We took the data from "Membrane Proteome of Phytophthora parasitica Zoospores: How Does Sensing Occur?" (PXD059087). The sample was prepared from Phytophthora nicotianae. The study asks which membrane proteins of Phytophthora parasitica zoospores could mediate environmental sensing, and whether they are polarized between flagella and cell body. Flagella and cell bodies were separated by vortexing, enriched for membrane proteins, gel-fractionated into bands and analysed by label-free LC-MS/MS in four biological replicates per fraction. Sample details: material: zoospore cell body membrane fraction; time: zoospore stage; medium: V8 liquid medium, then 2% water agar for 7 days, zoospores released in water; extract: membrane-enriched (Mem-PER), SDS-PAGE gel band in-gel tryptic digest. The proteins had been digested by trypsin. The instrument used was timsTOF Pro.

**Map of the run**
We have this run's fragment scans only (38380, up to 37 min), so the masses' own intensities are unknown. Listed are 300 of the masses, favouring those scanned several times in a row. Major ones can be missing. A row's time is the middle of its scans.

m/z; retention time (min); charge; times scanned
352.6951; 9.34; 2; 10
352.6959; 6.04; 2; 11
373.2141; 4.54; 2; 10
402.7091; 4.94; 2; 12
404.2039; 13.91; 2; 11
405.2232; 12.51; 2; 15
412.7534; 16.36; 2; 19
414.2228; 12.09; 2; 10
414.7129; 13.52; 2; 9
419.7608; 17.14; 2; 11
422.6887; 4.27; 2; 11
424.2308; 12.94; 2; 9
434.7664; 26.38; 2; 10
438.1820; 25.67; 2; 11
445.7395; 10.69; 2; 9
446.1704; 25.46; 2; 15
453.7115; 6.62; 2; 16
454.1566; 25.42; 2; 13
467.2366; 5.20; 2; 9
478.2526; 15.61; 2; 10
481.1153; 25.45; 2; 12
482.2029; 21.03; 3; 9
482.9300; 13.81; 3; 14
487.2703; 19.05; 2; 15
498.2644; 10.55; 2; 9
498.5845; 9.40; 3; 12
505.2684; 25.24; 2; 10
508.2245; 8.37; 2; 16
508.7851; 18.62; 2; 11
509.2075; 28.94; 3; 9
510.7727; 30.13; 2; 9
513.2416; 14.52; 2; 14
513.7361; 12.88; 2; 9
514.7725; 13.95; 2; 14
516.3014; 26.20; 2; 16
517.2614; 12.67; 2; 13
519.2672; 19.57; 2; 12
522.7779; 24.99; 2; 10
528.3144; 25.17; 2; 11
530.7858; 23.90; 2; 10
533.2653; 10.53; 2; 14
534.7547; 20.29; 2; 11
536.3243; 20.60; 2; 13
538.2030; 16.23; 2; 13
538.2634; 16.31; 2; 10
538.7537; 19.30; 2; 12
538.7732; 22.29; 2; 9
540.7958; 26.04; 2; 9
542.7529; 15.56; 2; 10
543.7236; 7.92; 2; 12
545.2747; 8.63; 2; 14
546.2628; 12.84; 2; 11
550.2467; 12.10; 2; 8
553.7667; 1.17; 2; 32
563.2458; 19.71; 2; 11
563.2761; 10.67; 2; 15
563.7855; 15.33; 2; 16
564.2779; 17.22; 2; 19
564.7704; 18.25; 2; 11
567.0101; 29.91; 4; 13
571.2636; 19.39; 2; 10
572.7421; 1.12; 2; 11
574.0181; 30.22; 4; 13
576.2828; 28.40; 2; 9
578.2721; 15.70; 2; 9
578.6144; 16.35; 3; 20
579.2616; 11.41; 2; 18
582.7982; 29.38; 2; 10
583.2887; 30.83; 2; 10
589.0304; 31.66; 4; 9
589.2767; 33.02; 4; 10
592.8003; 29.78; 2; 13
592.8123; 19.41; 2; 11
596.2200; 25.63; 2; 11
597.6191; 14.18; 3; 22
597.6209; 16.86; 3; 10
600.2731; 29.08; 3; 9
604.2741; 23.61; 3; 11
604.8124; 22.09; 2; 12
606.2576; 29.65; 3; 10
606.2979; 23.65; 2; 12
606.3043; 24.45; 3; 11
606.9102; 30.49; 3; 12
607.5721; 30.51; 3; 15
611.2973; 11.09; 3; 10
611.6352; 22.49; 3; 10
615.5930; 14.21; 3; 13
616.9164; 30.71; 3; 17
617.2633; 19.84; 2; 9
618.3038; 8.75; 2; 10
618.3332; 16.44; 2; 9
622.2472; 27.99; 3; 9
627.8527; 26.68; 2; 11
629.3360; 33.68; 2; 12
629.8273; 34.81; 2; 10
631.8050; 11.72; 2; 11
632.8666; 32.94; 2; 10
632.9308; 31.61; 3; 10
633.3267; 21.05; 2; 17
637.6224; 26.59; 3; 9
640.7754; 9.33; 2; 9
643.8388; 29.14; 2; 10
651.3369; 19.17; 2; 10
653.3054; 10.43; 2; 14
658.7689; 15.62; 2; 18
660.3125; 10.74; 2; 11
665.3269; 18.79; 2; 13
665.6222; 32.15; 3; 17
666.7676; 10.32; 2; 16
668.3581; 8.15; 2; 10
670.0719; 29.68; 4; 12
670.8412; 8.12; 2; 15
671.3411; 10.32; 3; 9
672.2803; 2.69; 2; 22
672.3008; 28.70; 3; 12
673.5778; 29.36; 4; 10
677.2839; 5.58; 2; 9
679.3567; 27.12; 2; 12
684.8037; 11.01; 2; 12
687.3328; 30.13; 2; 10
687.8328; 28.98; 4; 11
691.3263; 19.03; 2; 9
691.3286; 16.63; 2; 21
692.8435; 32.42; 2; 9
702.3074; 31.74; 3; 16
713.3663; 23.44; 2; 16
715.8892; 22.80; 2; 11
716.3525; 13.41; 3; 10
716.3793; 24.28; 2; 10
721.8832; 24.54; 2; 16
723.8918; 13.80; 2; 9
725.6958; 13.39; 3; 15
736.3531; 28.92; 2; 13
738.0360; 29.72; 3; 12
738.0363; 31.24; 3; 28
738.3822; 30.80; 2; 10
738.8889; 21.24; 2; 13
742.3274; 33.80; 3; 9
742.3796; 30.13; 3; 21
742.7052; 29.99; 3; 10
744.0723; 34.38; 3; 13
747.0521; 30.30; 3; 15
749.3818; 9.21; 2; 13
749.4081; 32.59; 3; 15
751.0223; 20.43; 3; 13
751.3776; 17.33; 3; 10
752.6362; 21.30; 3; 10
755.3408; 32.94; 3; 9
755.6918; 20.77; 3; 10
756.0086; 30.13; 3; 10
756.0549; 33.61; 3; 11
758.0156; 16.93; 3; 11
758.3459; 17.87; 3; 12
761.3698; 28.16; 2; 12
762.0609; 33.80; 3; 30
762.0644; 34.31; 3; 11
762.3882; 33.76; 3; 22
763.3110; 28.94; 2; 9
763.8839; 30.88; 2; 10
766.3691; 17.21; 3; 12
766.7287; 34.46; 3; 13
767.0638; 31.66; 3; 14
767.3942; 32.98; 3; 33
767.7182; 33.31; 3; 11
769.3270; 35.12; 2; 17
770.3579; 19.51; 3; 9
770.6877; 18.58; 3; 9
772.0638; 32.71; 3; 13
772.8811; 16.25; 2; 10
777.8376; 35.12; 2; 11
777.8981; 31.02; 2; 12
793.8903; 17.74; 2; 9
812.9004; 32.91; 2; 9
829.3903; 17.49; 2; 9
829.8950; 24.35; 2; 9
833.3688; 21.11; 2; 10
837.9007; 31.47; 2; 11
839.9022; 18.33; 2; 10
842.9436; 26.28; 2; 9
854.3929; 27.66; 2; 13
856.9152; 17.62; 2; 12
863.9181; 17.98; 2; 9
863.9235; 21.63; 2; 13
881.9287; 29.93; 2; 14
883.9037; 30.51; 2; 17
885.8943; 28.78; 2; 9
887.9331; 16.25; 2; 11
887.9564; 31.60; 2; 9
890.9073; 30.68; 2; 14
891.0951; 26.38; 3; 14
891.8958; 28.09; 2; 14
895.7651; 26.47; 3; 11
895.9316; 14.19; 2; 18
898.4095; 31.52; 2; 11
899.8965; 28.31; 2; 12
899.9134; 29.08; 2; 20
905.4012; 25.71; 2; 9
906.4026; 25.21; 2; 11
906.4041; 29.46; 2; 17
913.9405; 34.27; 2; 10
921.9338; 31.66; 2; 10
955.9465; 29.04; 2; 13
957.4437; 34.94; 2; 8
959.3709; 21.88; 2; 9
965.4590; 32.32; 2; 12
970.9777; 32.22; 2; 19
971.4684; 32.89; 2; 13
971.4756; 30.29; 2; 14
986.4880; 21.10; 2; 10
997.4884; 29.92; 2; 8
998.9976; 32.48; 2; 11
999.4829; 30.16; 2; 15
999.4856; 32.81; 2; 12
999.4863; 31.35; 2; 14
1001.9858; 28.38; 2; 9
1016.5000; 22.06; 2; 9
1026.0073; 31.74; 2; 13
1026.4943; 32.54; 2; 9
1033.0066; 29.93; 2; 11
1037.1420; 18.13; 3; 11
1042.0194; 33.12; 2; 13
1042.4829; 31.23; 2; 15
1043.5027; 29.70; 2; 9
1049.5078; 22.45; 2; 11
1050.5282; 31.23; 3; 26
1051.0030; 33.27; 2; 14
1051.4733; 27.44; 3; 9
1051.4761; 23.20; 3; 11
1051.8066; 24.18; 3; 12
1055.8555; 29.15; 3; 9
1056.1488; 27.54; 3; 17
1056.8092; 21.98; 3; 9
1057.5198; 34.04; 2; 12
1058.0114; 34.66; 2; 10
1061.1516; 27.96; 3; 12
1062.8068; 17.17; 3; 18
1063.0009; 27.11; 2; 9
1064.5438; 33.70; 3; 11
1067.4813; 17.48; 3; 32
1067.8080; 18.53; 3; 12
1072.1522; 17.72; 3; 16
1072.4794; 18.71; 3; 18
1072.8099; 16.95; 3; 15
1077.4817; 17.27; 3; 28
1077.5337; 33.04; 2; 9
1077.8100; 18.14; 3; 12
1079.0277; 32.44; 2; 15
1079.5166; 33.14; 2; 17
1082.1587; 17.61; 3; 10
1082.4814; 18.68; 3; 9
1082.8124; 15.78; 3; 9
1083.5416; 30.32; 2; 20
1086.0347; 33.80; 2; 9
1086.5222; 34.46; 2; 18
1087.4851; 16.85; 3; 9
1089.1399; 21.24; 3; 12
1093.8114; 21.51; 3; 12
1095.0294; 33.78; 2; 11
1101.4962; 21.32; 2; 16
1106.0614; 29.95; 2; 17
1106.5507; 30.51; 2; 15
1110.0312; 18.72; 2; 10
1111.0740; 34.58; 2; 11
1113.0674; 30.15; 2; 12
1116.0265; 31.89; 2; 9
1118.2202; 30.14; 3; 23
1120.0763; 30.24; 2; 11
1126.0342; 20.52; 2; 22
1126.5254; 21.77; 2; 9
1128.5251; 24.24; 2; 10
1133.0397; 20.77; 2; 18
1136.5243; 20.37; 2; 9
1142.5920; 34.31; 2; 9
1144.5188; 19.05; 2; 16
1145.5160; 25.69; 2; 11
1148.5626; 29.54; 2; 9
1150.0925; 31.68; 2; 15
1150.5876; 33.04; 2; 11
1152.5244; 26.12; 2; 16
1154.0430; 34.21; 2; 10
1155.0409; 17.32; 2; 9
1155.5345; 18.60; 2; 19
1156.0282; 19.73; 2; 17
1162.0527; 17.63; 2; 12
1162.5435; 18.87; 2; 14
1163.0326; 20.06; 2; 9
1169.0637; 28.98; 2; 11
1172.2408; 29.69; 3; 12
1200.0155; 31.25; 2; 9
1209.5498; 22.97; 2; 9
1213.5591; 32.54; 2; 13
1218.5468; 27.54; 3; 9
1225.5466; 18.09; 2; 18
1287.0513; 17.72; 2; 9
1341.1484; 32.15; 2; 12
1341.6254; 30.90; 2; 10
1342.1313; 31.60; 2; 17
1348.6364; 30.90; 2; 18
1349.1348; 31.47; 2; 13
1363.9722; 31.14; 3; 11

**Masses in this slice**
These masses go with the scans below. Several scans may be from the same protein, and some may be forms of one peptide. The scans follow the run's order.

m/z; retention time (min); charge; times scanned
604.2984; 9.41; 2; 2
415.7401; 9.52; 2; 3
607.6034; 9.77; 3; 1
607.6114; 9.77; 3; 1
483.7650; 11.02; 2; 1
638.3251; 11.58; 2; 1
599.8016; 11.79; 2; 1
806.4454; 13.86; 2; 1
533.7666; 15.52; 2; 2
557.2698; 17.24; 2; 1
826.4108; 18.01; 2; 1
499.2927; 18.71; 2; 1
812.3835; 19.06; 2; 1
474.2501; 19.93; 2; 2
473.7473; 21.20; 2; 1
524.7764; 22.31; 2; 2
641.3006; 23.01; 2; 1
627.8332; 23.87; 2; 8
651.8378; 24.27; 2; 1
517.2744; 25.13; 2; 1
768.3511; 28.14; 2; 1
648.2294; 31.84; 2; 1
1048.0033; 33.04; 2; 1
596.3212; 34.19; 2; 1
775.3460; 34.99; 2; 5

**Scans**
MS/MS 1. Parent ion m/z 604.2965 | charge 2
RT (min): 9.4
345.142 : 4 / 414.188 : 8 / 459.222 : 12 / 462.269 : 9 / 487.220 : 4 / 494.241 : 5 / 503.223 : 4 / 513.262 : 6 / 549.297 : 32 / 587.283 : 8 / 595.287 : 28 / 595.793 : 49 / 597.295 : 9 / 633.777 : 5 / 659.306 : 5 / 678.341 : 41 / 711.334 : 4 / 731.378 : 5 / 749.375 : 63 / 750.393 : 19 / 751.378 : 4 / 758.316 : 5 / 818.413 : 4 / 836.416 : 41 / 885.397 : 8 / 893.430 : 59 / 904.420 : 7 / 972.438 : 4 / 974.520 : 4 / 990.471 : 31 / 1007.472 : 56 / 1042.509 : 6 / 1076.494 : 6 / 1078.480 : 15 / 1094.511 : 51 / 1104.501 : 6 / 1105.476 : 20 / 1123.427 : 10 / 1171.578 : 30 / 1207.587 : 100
Fragment annotation: {"462.269": "y4", "549.297": "y5 +S", "678.341": "y6 +E", "749.375": "y7 +A", "836.416": "y8 +S", "893.430": "y9 +G", "1007.472": "y10 +N", "1094.511": "y11 +S", "459.222": "b5", "659.306": "b7 +AE", "731.378": "y7-H2O", "818.413": "y8-H2O", "1076.494": "y11-H2O", "595.287": "parent-H2O 2+", "595.793": "parent-NH3 2+", "1207.587": "parent", "345.142": "internal GSAE"}
Candidate: LSNGSAESSLSR
Estimated probability: 99%

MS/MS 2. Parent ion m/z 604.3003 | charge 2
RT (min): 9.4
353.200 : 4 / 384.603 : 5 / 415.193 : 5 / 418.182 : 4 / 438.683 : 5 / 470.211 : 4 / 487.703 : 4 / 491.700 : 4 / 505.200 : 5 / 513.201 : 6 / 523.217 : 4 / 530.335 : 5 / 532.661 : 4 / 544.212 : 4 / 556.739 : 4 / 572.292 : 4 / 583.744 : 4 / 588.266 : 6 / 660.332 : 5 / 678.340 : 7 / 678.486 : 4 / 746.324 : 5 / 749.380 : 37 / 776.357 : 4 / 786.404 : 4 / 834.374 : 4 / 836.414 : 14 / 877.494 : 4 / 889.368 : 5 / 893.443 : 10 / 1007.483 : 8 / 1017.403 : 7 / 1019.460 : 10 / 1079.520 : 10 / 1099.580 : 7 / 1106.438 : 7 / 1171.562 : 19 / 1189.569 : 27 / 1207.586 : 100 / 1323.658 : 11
The same precursor as scan 1 and at about the same time. Shared peaks include scan 1's y6, y7, y8, y9 and y10.
Fragment annotation: {"678.340": "y6", "749.380": "y7 +A", "836.414": "y8 +S", "893.443": "y9 +G", "1007.483": "y10 +N", "746.324": "b8", "660.332": "y6-H2O"}
Candidate: LSNGSAESSLSR
Estimated probability: 99%

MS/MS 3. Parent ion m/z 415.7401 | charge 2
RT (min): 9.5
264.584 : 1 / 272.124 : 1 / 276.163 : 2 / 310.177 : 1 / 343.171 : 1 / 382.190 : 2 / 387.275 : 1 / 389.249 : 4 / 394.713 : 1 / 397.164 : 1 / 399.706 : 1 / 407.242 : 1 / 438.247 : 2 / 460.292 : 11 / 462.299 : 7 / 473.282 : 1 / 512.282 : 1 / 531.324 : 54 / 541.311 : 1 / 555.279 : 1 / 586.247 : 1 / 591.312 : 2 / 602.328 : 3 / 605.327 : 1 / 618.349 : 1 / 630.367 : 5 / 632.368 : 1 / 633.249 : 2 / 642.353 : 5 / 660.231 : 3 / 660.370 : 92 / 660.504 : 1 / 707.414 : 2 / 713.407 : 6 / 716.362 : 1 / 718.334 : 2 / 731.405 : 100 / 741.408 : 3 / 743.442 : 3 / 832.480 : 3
Fragment annotation: {"276.163": "y2 +TR", "389.249": "y3 +L", "460.292": "y4 +A", "531.324": "y5 +A", "660.370": "y6 +E", "731.405": "y7 +A", "642.353": "y6-H2O", "713.407": "y7-H2O", "272.124": "internal AEA"}
Candidate: VAEAALTR
Estimated probability: 99%

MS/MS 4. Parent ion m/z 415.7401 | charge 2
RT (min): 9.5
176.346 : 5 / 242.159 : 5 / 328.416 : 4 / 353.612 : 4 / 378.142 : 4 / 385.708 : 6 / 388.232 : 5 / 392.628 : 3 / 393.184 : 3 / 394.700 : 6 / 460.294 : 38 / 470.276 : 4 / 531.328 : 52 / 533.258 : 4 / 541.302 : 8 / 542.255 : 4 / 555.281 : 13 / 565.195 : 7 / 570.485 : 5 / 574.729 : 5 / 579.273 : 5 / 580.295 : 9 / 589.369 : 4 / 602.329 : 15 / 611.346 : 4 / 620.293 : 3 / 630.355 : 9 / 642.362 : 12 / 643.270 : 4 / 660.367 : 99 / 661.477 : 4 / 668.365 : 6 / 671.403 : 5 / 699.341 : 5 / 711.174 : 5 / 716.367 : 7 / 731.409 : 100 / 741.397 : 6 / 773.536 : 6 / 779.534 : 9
The same precursor as scan 3 and at about the same time. The peaks in common include that scan's y4, y5, y6 and y7.
Fragment annotation: {"460.294": "y4", "531.328": "y5 +A", "660.367": "y6 +E", "731.409": "y7 +A", "642.362": "y6-H2O"}
Candidate: VAEAALTR
Estimated probability: 98%

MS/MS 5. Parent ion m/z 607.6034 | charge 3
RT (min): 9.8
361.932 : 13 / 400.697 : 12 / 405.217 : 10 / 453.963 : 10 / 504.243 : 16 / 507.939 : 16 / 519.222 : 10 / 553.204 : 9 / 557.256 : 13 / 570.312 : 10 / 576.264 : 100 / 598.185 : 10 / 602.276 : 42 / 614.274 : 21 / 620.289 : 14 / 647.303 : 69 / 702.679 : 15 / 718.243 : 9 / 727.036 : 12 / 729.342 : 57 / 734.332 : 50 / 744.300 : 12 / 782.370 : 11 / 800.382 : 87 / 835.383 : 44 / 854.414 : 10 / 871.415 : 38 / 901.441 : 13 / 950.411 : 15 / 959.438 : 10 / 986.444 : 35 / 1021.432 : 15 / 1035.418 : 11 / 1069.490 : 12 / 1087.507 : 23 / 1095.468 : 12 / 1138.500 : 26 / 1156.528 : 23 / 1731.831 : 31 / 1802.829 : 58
Fragment annotation: {"576.264": "y6", "647.303": "y7 +A", "734.332": "y8 +S", "835.383": "y9 +T", "950.411": "y10 +D", "1021.432": "y11 +A", "729.342": "b7", "800.382": "b8 +A", "400.697": "b8 2+", "871.415": "b9 +A", "986.444": "b10 +D", "1087.507": "b11 +T", "782.370": "b8-H2O", "1069.490": "b11-H2O", "1156.528": "b12-H2O", "614.274": "b13-H2O 2+"}
Candidate: KLEDGADAADTSAGDDAAK
Estimated probability: 90%

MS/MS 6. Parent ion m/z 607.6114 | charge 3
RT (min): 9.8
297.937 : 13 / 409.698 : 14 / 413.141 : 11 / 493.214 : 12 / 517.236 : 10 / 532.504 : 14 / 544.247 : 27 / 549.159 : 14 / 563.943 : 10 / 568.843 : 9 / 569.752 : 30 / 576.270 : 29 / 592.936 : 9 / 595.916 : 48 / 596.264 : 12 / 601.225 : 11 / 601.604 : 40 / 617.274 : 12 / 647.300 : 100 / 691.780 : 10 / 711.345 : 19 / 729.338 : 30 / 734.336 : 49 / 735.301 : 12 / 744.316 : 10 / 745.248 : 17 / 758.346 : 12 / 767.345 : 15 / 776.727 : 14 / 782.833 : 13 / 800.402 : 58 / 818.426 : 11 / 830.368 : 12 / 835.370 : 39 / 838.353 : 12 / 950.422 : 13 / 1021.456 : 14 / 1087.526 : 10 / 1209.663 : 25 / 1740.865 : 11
Same precursor as scan 5 and at about the same time. The peaks in common include that scan's b7, y6, y7, y8, y9 and y10.
Fragment annotation: {"576.270": "y6", "647.300": "y7 +A", "734.336": "y8 +S", "835.370": "y9 +T", "950.422": "y10 +D", "1021.456": "y11 +A", "729.338": "b7", "544.247": "b11 2+", "838.353": "y18-NH3 2+", "711.345": "b7-H2O", "601.604": "parent-H2O 3+"}
Candidate: KLEDGADAADTSAGDDAAK
Estimated probability: 90%

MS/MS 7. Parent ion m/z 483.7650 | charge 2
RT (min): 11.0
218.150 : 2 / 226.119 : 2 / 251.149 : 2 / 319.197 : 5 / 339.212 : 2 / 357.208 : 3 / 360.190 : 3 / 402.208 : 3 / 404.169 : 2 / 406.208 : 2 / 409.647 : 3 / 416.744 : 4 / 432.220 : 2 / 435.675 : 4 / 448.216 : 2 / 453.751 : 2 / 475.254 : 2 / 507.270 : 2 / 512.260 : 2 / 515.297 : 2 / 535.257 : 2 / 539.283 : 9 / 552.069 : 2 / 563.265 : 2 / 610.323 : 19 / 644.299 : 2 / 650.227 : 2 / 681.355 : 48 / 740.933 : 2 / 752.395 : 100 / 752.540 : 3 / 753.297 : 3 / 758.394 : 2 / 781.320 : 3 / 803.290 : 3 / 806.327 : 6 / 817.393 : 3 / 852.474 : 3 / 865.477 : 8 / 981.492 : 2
Fragment annotation: {"218.150": "y2 +AK", "319.197": "y3 +T", "539.283": "y5 +GY", "610.323": "y6 +A", "681.355": "y7 +A", "752.395": "y8 +A", "865.477": "y9 +L", "357.208": "b4", "475.254": "parent-NH3 2+"}
Candidate: TLAAAGYTAK
Estimated probability: 99%

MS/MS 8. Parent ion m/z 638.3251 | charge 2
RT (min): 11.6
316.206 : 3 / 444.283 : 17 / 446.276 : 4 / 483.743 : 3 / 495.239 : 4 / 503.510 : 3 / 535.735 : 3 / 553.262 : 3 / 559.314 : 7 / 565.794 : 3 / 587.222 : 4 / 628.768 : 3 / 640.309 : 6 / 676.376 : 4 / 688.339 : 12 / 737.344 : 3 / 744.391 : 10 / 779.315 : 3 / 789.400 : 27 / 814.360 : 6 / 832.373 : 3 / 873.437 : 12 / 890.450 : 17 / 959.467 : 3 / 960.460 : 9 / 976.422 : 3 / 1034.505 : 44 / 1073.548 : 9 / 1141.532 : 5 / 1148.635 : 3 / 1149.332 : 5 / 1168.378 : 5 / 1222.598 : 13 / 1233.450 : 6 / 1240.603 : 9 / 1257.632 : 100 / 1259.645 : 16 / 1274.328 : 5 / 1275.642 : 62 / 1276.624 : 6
Fragment annotation: {"444.283": "y4", "559.314": "y5 +D", "789.400": "y7 +TE", "890.450": "y8 +T", "1034.505": "y10 +GS", "832.373": "b8", "959.467": "y9-H2O", "960.460": "y9-NH3", "814.360": "b8-H2O", "1275.642": "parent"}
Candidate: QIGSTTEDPVTK
Estimated probability: 98%

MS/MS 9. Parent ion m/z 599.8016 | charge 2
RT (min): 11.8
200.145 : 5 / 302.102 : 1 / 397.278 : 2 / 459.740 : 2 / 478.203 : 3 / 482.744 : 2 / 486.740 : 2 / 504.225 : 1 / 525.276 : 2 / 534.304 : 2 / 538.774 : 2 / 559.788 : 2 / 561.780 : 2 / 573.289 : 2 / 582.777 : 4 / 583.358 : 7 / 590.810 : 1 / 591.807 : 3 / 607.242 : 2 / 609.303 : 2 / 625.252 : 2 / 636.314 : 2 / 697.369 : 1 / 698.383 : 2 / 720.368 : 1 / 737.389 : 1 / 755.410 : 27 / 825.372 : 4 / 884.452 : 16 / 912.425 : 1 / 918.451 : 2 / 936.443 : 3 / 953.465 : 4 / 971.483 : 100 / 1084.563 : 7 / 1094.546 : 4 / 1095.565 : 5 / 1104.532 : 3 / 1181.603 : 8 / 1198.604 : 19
Fragment annotation: {"583.358": "y5", "698.383": "y6 +D", "755.410": "y7 +G", "884.452": "y8 +E", "971.483": "y9 +S", "1084.563": "y10 +L", "737.389": "y7-H2O", "953.465": "y9-H2O", "590.810": "parent-H2O 2+", "1198.604": "parent", "302.102": "internal EGD"}
Candidate: NLSEGDVSHLK
Estimated probability: 99%

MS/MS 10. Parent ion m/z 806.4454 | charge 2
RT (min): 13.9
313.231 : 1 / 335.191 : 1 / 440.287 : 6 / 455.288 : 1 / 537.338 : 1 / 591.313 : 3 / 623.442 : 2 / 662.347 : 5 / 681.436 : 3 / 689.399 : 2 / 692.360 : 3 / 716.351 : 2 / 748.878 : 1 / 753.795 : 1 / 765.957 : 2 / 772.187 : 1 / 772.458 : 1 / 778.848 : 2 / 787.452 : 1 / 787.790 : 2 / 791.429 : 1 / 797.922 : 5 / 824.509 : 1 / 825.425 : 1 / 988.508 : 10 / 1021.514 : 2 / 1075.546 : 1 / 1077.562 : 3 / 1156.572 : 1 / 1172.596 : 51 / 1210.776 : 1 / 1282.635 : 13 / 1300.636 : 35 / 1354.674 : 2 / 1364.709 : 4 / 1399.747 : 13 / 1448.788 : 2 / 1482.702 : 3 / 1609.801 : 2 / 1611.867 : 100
Fragment annotation: {"335.191": "y3 +TSK", "591.313": "y6 +GAQ", "662.347": "y7 +A", "988.508": "y10 +PTQ", "1075.546": "y11 +S", "1172.596": "y12 +P", "1300.636": "y13 +Q", "440.287": "b4", "537.338": "b5 +P", "1282.635": "y13-H2O", "797.922": "parent-NH3 2+", "1611.867": "parent"}
Candidate: VLVQPSPTQAGAQTSK
Estimated probability: 90%

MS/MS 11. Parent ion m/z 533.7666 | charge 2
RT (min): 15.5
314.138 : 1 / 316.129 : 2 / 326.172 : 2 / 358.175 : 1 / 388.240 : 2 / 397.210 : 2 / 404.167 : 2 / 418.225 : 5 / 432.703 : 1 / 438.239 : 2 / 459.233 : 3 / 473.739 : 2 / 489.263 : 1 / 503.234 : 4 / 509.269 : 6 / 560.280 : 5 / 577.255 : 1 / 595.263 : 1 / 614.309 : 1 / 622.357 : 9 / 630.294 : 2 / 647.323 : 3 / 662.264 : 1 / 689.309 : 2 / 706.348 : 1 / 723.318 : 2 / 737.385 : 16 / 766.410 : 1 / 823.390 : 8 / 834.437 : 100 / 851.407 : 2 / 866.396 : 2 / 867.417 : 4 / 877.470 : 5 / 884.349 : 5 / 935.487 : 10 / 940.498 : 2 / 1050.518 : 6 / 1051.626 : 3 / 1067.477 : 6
Fragment annotation: {"438.239": "y3 +YQK", "509.269": "y4 +A", "622.357": "y5 +L", "737.385": "y6 +D", "834.437": "y7 +P", "935.487": "y8 +T", "314.138": "internal TPD", "326.172": "internal PDL", "397.210": "internal PDLA"}
Candidate: MTPDLAYQK
Estimated probability: 99%

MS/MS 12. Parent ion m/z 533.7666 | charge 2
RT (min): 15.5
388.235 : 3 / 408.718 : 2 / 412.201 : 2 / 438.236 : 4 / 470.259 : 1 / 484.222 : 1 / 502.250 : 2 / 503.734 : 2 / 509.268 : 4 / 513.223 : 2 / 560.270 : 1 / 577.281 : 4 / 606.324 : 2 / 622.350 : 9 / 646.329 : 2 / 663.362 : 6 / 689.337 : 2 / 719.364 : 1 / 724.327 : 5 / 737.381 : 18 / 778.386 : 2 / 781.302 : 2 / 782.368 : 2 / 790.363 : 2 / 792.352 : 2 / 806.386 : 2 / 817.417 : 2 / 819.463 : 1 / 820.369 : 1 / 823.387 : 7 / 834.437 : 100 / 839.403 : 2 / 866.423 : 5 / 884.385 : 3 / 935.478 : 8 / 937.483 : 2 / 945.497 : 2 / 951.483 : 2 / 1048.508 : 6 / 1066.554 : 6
The same precursor as scan 11 and at about the same time. Shared peaks include scan 11's y3, y4, y5, y6, y7 and y8.
Fragment annotation: {"438.236": "y3 +YQK", "509.268": "y4 +A", "622.350": "y5 +L", "737.381": "y6 +D", "834.437": "y7 +P", "935.478": "y8 +T", "792.352": "b7", "719.364": "y6-H2O", "817.417": "y7-NH3", "408.718": "y7-H2O 2+", "560.270": "internal PDLAY"}
Candidate: MTPDLAYQK
Estimated probability: 99%

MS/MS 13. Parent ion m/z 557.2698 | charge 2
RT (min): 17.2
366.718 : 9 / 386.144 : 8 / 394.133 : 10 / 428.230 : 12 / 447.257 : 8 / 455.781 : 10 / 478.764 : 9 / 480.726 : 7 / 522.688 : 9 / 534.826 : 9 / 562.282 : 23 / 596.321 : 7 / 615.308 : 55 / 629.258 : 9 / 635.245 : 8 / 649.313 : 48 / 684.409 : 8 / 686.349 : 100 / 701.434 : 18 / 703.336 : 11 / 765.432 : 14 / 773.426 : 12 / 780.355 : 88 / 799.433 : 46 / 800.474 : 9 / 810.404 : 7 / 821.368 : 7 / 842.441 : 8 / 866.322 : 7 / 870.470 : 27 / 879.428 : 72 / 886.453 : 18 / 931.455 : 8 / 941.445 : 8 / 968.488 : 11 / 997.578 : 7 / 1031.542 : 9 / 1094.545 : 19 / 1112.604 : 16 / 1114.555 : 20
Fragment annotation: {"447.257": "y5", "562.282": "y6 +N(+0.98)", "649.313": "y7 +S", "780.355": "y8 +M", "879.428": "y9 +V"}
Candidate: SFVMSN(+0.98)GGVSK
Estimated probability: 98%

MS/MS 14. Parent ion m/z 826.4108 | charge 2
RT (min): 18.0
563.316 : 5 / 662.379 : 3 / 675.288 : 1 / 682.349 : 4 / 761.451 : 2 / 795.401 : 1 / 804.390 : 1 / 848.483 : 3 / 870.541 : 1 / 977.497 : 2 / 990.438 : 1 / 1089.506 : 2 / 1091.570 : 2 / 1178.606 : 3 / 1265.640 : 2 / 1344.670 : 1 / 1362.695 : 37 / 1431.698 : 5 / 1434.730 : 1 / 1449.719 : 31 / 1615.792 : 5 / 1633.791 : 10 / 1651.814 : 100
Fragment annotation: {"563.316": "y5", "662.379": "y6 +V", "761.451": "y7 +V", "848.483": "y8 +S", "1091.570": "y10 +NE", "1178.606": "y11 +S", "1265.640": "y12 +S", "1362.695": "y13 +P", "1449.719": "y14 +S", "675.288": "b7", "990.438": "b10 +ESV", "1089.506": "b11 +V", "1344.670": "y13-H2O", "1431.698": "y14-H2O", "1651.814": "parent"}
Candidate: TTSPSSNESVVSLSTR
Estimated probability: 99%

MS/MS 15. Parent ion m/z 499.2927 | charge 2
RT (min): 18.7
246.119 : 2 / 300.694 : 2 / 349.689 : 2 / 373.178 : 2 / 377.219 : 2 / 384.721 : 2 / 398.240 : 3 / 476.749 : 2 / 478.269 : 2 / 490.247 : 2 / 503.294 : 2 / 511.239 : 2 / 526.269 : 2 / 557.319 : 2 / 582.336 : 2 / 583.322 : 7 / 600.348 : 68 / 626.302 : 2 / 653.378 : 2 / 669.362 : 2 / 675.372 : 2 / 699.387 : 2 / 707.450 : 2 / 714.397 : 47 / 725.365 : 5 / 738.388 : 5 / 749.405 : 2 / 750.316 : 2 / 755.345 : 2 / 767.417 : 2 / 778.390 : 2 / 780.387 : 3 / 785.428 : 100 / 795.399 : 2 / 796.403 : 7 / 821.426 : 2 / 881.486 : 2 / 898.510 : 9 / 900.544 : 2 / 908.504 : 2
Fragment annotation: {"503.294": "y4", "600.348": "y5 +P", "714.397": "y6 +N", "785.428": "y7 +A", "898.510": "y8 +L", "398.240": "b4", "582.336": "y5-H2O", "583.322": "y5-NH3", "767.417": "y7-H2O", "881.486": "y8-NH3", "478.269": "b5-NH3"}
Candidate: VLANPLQSR
Estimated probability: 99%

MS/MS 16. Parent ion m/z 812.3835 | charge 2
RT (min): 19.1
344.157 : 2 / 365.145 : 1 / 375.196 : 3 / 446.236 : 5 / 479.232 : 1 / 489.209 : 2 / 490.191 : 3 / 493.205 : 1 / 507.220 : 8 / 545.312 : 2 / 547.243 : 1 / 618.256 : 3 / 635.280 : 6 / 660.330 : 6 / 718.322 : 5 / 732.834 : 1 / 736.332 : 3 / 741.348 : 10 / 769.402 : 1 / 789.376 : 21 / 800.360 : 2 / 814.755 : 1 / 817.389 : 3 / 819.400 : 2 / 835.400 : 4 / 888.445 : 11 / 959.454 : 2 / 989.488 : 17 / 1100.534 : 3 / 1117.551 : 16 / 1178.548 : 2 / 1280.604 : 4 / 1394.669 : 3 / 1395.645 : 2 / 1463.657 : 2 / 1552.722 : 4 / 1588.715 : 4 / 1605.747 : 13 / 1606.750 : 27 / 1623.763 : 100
Fragment annotation: {"375.196": "y3 +AER", "446.236": "y4 +A", "545.312": "y5 +V", "660.330": "y6 +D", "789.376": "y7 +E", "888.445": "y8 +V", "989.488": "y9 +T", "1117.551": "y10 +Q", "1280.604": "y11 +Y", "1394.669": "y12 +N", "741.348": "y13 2+ +S", "1552.722": "y14 +A", "344.157": "b4", "507.220": "b5 +Y", "635.280": "b6 +Q", "736.332": "b7 +T", "835.400": "b8 +V", "1178.548": "b11 +EDV", "1100.534": "y10-NH3", "1463.657": "y13-H2O", "732.834": "y13-NH3 2+", "489.209": "b5-H2O", "490.191": "b5-NH3", "618.256": "b6-NH3", "718.322": "b7-H2O", "817.389": "b8-H2O", "1623.763": "parent", "365.145": "internal SNY", "493.205": "internal SNYQ"}
Candidate: AASNYQTVEDVAAER
Estimated probability: 99%

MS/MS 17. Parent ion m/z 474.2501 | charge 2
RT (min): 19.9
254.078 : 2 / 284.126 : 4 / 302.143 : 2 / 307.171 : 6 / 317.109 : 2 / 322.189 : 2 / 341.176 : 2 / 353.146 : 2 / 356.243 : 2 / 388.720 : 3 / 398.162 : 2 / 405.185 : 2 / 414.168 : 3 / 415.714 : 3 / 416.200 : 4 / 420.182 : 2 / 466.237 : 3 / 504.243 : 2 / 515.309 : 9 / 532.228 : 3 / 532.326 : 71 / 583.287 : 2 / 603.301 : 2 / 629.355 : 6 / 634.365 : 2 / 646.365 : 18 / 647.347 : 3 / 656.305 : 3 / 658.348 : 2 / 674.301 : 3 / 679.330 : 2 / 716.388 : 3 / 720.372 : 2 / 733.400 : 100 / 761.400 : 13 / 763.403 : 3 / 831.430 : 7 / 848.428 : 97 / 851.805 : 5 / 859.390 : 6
Fragment annotation: {"322.189": "y2 +FR", "532.326": "y4 +PL", "646.365": "y5 +N", "733.400": "y6 +S", "848.428": "y7 +D", "415.714": "y7-H2O 2+", "416.200": "y7-NH3 2+", "284.126": "b3-H2O", "317.109": "internal DSN"}
Candidate: VDSNPLFR
Estimated probability: 99%

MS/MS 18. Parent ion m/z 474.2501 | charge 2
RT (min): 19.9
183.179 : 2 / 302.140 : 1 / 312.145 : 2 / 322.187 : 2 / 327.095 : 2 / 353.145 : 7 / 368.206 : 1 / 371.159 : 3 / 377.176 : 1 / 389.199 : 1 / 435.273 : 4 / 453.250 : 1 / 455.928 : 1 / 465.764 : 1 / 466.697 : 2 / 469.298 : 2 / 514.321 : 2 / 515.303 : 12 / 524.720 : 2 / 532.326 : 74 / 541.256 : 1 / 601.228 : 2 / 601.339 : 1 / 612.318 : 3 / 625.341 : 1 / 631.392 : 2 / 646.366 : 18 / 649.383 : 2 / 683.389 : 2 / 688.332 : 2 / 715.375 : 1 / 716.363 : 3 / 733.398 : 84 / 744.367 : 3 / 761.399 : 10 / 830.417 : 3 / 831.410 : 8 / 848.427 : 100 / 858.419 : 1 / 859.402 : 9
The same precursor as scan 17 and at about the same time. Recurring here: scan 17's y2, y4, y5, y6 and y7.
Fragment annotation: {"322.187": "y2 +FR", "435.273": "y3 +L", "532.326": "y4 +P", "646.366": "y5 +N", "733.398": "y6 +S", "848.427": "y7 +D", "302.140": "b3 +VDS", "515.303": "y4-NH3", "716.363": "y6-NH3", "830.417": "y7-H2O", "831.410": "y7-NH3"}
Candidate: VDSNPLFR
Estimated probability: 99%

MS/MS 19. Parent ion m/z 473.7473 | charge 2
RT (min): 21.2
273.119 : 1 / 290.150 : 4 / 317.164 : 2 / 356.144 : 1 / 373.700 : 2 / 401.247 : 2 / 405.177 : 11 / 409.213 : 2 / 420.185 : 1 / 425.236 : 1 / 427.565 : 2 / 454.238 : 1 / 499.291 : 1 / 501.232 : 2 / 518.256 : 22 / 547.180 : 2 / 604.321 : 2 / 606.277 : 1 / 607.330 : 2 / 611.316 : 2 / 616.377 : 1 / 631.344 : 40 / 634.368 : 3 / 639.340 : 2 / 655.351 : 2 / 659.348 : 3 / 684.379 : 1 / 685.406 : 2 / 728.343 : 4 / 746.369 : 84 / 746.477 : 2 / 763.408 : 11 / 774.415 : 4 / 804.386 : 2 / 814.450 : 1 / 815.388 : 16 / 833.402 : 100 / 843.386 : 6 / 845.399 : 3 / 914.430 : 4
Fragment annotation: {"290.150": "y2 +DR", "405.177": "y3 +D", "518.256": "y4 +L", "631.344": "y5 +L", "746.369": "y6 +D", "833.402": "y7 +S", "273.119": "y2-NH3", "501.232": "y4-NH3", "728.343": "y6-H2O", "815.388": "y7-H2O", "639.340": "b6-H2O"}
Candidate: LSDLLDDR
Estimated probability: 99%

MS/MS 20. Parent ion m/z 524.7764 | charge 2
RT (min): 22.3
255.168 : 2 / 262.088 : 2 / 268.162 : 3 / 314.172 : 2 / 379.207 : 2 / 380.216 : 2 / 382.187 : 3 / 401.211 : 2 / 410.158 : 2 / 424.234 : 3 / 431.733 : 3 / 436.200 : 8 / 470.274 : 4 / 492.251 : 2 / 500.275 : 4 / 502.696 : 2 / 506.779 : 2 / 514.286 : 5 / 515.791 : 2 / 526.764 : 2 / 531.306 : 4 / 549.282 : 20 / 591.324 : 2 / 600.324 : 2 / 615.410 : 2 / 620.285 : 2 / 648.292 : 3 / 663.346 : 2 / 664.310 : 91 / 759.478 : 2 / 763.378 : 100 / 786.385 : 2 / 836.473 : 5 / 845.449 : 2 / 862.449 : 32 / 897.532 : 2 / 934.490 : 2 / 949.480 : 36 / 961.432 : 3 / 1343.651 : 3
Fragment annotation: {"436.200": "y3 +TC(+57.02)R", "549.282": "y4 +I", "949.480": "y8", "500.275": "b5"}
Candidate: VATVEITC(+57.02)R
Estimated probability: 85%

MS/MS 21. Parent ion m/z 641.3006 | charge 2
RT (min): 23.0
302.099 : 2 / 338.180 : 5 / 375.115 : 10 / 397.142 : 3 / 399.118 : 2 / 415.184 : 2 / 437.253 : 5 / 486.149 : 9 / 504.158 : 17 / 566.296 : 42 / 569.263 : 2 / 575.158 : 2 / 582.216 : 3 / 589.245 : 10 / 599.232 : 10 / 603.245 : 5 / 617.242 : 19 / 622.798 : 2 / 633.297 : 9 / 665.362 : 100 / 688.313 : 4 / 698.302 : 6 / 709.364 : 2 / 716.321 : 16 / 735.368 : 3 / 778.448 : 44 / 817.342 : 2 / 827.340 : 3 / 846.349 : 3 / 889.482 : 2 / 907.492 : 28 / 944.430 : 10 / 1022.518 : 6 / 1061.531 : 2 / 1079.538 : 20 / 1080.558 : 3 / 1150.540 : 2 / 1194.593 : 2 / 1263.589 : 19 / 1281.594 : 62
Fragment annotation: {"338.180": "y2 +YR", "437.253": "y3 +V", "566.296": "y4 +E", "665.362": "y5 +V", "778.448": "y6 +I", "907.492": "y7 +E", "1022.518": "y8 +D", "1079.538": "y9 +G", "375.115": "b4", "504.158": "b5 +E", "617.242": "b6 +I", "944.430": "b9 +VEV", "889.482": "y7-H2O", "1061.531": "y9-H2O", "486.149": "b5-H2O", "599.232": "b6-H2O", "698.302": "b7-H2O", "827.340": "b8-H2O", "589.245": "a6", "1281.594": "parent", "302.099": "internal GDE", "415.184": "internal GDEI"}
Candidate: SDGDEIVEVYR
Estimated probability: 99%

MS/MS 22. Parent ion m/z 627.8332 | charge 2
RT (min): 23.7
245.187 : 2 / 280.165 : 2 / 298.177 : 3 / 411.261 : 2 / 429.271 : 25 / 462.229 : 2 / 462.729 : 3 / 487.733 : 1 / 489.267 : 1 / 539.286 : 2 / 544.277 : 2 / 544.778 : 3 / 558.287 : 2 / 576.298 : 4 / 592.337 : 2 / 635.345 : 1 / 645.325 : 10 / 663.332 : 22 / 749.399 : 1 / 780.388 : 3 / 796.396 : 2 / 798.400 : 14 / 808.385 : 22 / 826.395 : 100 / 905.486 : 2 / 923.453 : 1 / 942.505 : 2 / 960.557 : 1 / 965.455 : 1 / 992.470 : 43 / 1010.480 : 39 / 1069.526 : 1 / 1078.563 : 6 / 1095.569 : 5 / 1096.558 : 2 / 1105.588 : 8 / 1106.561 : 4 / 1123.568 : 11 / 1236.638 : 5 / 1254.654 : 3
Fragment annotation: none made
Candidate: no peptide assigned

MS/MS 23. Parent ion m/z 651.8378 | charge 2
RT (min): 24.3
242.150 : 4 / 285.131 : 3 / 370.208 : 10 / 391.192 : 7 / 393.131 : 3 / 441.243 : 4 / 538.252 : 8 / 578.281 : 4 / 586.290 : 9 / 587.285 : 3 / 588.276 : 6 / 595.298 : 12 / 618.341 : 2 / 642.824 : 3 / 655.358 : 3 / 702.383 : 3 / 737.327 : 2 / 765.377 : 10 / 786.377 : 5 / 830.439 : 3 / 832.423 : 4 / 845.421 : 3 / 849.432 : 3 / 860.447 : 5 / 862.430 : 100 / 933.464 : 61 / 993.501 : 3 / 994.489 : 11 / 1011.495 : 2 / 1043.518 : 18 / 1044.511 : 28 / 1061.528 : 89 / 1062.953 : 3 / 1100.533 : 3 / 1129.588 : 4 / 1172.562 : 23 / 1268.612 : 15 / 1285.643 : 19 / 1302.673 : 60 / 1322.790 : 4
Fragment annotation: {"538.252": "y4", "765.377": "y6 +NL", "862.430": "y7 +P", "933.464": "y8 +A", "1061.528": "y9 +Q", "595.298": "y10 2+ +Q", "242.150": "b2 +LQ", "370.208": "b3 +Q", "441.243": "b4 +A", "1043.518": "y9-H2O", "1044.511": "y9-NH3", "1172.562": "y10-NH3", "586.290": "y10-H2O 2+", "642.824": "parent-H2O 2+", "1302.673": "parent", "587.285": "internal PNLFD"}
Candidate: LQQAPNLFDEK
Estimated probability: 99%

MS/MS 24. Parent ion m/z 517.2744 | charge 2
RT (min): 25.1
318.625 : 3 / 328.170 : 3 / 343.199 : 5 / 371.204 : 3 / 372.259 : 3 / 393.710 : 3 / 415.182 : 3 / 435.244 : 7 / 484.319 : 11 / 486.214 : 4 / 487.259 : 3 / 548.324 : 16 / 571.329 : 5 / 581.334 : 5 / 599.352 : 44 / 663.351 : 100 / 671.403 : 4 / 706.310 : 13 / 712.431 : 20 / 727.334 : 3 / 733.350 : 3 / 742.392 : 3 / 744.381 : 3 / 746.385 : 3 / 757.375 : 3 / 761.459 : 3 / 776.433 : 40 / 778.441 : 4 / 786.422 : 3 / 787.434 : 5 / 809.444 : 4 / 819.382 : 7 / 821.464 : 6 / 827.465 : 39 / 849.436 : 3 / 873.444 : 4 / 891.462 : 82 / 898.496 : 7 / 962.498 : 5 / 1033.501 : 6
Fragment annotation: {"435.244": "y3 +LM(+15.99)R", "548.324": "y4 +L", "663.351": "y5 +D", "776.433": "y6 +I", "891.462": "y7 +D", "962.498": "y8 +A", "599.352": "y5-CH4SO", "827.465": "y7-CH4SO", "873.444": "y7-H2O", "898.496": "y8-CH4SO", "415.182": "internal ADID"}
Candidate: AADIDLLM(+15.99)R
Estimated probability: 99%

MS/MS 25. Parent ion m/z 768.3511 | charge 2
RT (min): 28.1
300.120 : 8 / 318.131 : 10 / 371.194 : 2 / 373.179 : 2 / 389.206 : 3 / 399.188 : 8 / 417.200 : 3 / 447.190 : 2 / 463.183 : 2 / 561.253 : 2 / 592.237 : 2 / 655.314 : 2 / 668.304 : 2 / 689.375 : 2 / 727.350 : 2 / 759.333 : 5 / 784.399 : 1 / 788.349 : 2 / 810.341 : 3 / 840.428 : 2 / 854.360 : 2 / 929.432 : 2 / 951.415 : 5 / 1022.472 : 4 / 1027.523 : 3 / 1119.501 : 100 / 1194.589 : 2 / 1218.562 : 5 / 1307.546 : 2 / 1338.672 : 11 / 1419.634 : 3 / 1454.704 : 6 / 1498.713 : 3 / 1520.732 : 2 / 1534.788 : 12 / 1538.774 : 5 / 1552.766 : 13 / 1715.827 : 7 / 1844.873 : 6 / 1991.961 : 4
Fragment annotation: {"788.349": "y6", "951.415": "y7 +Y", "1119.501": "y9 +PA", "1218.562": "y10 +V", "318.131": "b3 +TDT", "417.200": "b4 +V", "655.314": "y5-H2O", "300.120": "b3-H2O", "399.188": "b4-H2O", "389.206": "a4", "447.190": "internal PAYD"}
Candidate: TDTVPAYDFTDYK
Estimated probability: 90%

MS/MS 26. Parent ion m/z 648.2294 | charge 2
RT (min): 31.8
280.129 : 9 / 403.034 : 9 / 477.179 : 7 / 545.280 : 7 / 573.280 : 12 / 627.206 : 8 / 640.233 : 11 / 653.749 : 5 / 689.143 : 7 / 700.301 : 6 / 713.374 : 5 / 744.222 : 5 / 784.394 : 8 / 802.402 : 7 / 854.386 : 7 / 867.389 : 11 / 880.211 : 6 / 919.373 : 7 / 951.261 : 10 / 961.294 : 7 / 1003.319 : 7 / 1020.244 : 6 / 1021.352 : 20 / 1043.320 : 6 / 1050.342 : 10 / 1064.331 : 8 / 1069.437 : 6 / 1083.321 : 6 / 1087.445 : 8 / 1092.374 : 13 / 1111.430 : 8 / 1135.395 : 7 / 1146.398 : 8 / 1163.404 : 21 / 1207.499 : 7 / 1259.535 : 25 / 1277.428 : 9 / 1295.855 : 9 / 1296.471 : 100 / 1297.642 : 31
Fragment annotation: none made
Candidate: unidentified

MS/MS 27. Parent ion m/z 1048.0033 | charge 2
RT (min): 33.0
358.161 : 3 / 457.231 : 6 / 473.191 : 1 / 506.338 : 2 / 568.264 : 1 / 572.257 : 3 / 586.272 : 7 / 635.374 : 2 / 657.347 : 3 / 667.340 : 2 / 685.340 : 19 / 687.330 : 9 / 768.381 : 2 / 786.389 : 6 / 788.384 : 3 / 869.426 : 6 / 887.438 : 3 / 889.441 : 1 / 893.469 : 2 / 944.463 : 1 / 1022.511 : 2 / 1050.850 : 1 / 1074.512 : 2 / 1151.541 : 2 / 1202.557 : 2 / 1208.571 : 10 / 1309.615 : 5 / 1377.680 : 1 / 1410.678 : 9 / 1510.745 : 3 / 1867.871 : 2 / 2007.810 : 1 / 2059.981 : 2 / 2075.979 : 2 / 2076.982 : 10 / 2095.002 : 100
Fragment annotation: {"506.338": "y4", "635.374": "y5 +E", "893.469": "y7 +EE", "1022.511": "y8 +E", "1151.541": "y9 +E", "1208.571": "y10 +G", "1309.615": "y11 +T", "1410.678": "y12 +T", "869.426": "y15 2+ +VEV", "358.161": "b3 +LDE", "457.231": "b4 +V", "586.272": "b5 +E", "685.340": "b6 +V", "786.389": "b7 +T", "887.438": "b8 +T", "944.463": "b9 +G", "1202.557": "b11 +EE", "568.264": "b5-H2O", "667.340": "b6-H2O", "768.381": "b7-H2O", "657.347": "a6", "2095.002": "parent", "473.191": "internal DEVE"}
Candidate: LDEVEVTTGEEEEEVIFK
Estimated probability: 99%

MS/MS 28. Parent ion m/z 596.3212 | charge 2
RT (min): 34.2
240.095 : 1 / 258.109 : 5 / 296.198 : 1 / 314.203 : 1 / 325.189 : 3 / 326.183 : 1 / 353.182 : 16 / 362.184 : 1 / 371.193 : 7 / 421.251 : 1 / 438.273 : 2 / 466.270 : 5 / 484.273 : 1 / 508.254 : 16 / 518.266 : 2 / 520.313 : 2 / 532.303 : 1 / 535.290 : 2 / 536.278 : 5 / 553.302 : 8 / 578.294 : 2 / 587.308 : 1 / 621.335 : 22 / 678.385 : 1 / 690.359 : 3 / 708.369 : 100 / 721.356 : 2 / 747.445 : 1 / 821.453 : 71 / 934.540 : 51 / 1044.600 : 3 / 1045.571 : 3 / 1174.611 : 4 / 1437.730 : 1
Fragment annotation: {"508.254": "y4", "621.335": "y5 +I", "708.369": "y6 +S", "821.453": "y7 +L", "934.540": "y8 +L", "258.109": "b2 +EQ", "371.193": "b3 +L", "484.273": "b4 +L", "690.359": "y6-H2O", "1045.571": "y9-NH3", "240.095": "b2-H2O", "353.182": "b3-H2O", "466.270": "b4-H2O", "553.302": "b5-H2O"}
Candidate: EQLLSIFADR
Estimated probability: 99%

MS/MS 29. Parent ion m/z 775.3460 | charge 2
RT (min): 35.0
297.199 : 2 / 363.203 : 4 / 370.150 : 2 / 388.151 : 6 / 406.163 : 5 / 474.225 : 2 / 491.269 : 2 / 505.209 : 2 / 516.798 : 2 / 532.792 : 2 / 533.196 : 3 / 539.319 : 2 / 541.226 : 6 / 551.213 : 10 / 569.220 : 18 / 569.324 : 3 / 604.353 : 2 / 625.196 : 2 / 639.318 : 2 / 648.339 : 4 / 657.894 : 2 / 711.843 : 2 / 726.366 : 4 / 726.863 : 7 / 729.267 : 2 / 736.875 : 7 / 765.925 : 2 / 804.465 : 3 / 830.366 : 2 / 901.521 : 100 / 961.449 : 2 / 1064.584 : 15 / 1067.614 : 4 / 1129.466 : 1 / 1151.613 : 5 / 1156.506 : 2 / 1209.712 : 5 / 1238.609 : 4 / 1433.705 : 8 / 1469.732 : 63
Fragment annotation: none made
Candidate: none found

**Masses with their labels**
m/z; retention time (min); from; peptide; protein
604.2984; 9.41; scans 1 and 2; LSNGSAESSLSR; 1,3-beta-glucan synthase (W2N2I9)
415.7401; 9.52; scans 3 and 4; VAEAALTR; 1,3-beta-glucan synthase (W2N2I9)
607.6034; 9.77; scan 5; KLEDGADAADTSAGDDAAK; Ran-specific GTPase-activating protein 1 (A0A0W8DUU1)
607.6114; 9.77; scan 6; KLEDGADAADTSAGDDAAK; Ran-specific GTPase-activating protein 1 (A0A0W8DUU1)
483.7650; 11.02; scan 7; TLAAAGYTAK; Uncharacterized protein (W2M8D7)
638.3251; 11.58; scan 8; QIGSTTEDPVTK; Uncharacterized protein (W2M8D7)
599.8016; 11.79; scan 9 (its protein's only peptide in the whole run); NLSEGDVSHLK; Anoctamin-10 (A0A0W8C9W4) (rests on one peptide)
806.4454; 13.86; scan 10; VLVQPSPTQAGAQTSK; 1,3-beta-glucan synthase (W2N2I9)
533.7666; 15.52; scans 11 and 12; MTPDLAYQK; 1,3-beta-glucan synthase (W2N2I9)
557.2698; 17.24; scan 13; SFVMSN(+0.98)GGVSK; 1,3-beta-glucan synthase (W2N2I9)
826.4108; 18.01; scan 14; TTSPSSNESVVSLSTR; 1,3-beta-glucan synthase (W2N2I9)
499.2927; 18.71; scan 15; VLANPLQSR; 1,3-beta-glucan synthase (W2N2I9)
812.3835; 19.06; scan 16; AASNYQTVEDVAAER; 1,3-beta-glucan synthase (W2N2I9)
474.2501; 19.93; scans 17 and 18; VDSNPLFR; 1,3-beta-glucan synthase (W2N2I9)
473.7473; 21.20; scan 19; LSDLLDDR; 1,3-beta-glucan synthase (W2N2I9)
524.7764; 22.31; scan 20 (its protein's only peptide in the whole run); VATVEITC(+57.02)R; Uncharacterized protein (W2LQB5) (rests on one peptide)
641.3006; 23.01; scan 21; SDGDEIVEVYR; 1,3-beta-glucan synthase (W2N2I9)
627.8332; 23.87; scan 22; no label; -
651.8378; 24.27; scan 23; LQQAPNLFDEK; 1,3-beta-glucan synthase (W2N2I9)
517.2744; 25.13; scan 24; AADIDLLM(+15.99)R; 1,3-beta-glucan synthase (W2N2I9)
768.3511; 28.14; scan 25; TDTVPAYDFTDYK; Uncharacterized protein (W2M8D7)
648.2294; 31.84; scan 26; no label; -
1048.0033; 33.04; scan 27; LDEVEVTTGEEEEEVIFK; Ran-specific GTPase-activating protein 1 (A0A0W8DUU1)
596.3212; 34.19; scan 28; EQLLSIFADR; 1,3-beta-glucan synthase (W2N2I9)
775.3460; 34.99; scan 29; no label; -

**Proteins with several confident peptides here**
- Scans 1, 2, 3, 4, 10, 11, 12, 13, 14, 15, 16, 17, 18, 19, 21, 23, 24 and 28: 14 peptides of 1,3-beta-glucan synthase (L914_12187, W2N2I9). These scans cover residues 25-39, 566-576, 621-628, 802-820, 832-847, 915-922, 1044-1052, 1084-1094, 1189-1197, 1209-1219, 1269-1280, 1985-1992 and 2045-2060 of its 2286 residues.
- Scans 5, 6 and 27: 2 peptides of Ran-specific GTPase-activating protein 1 (AM587_10008222, A0A0W8DUU1). These scans cover residues 41-58 and 176-194 of its 205 residues.
- Scans 7, 8 and 25: 3 peptides of Uncharacterized protein (L914_20685, W2M8D7). These scans cover residues 92-104, 117-126 and 276-287 of its 811 residues.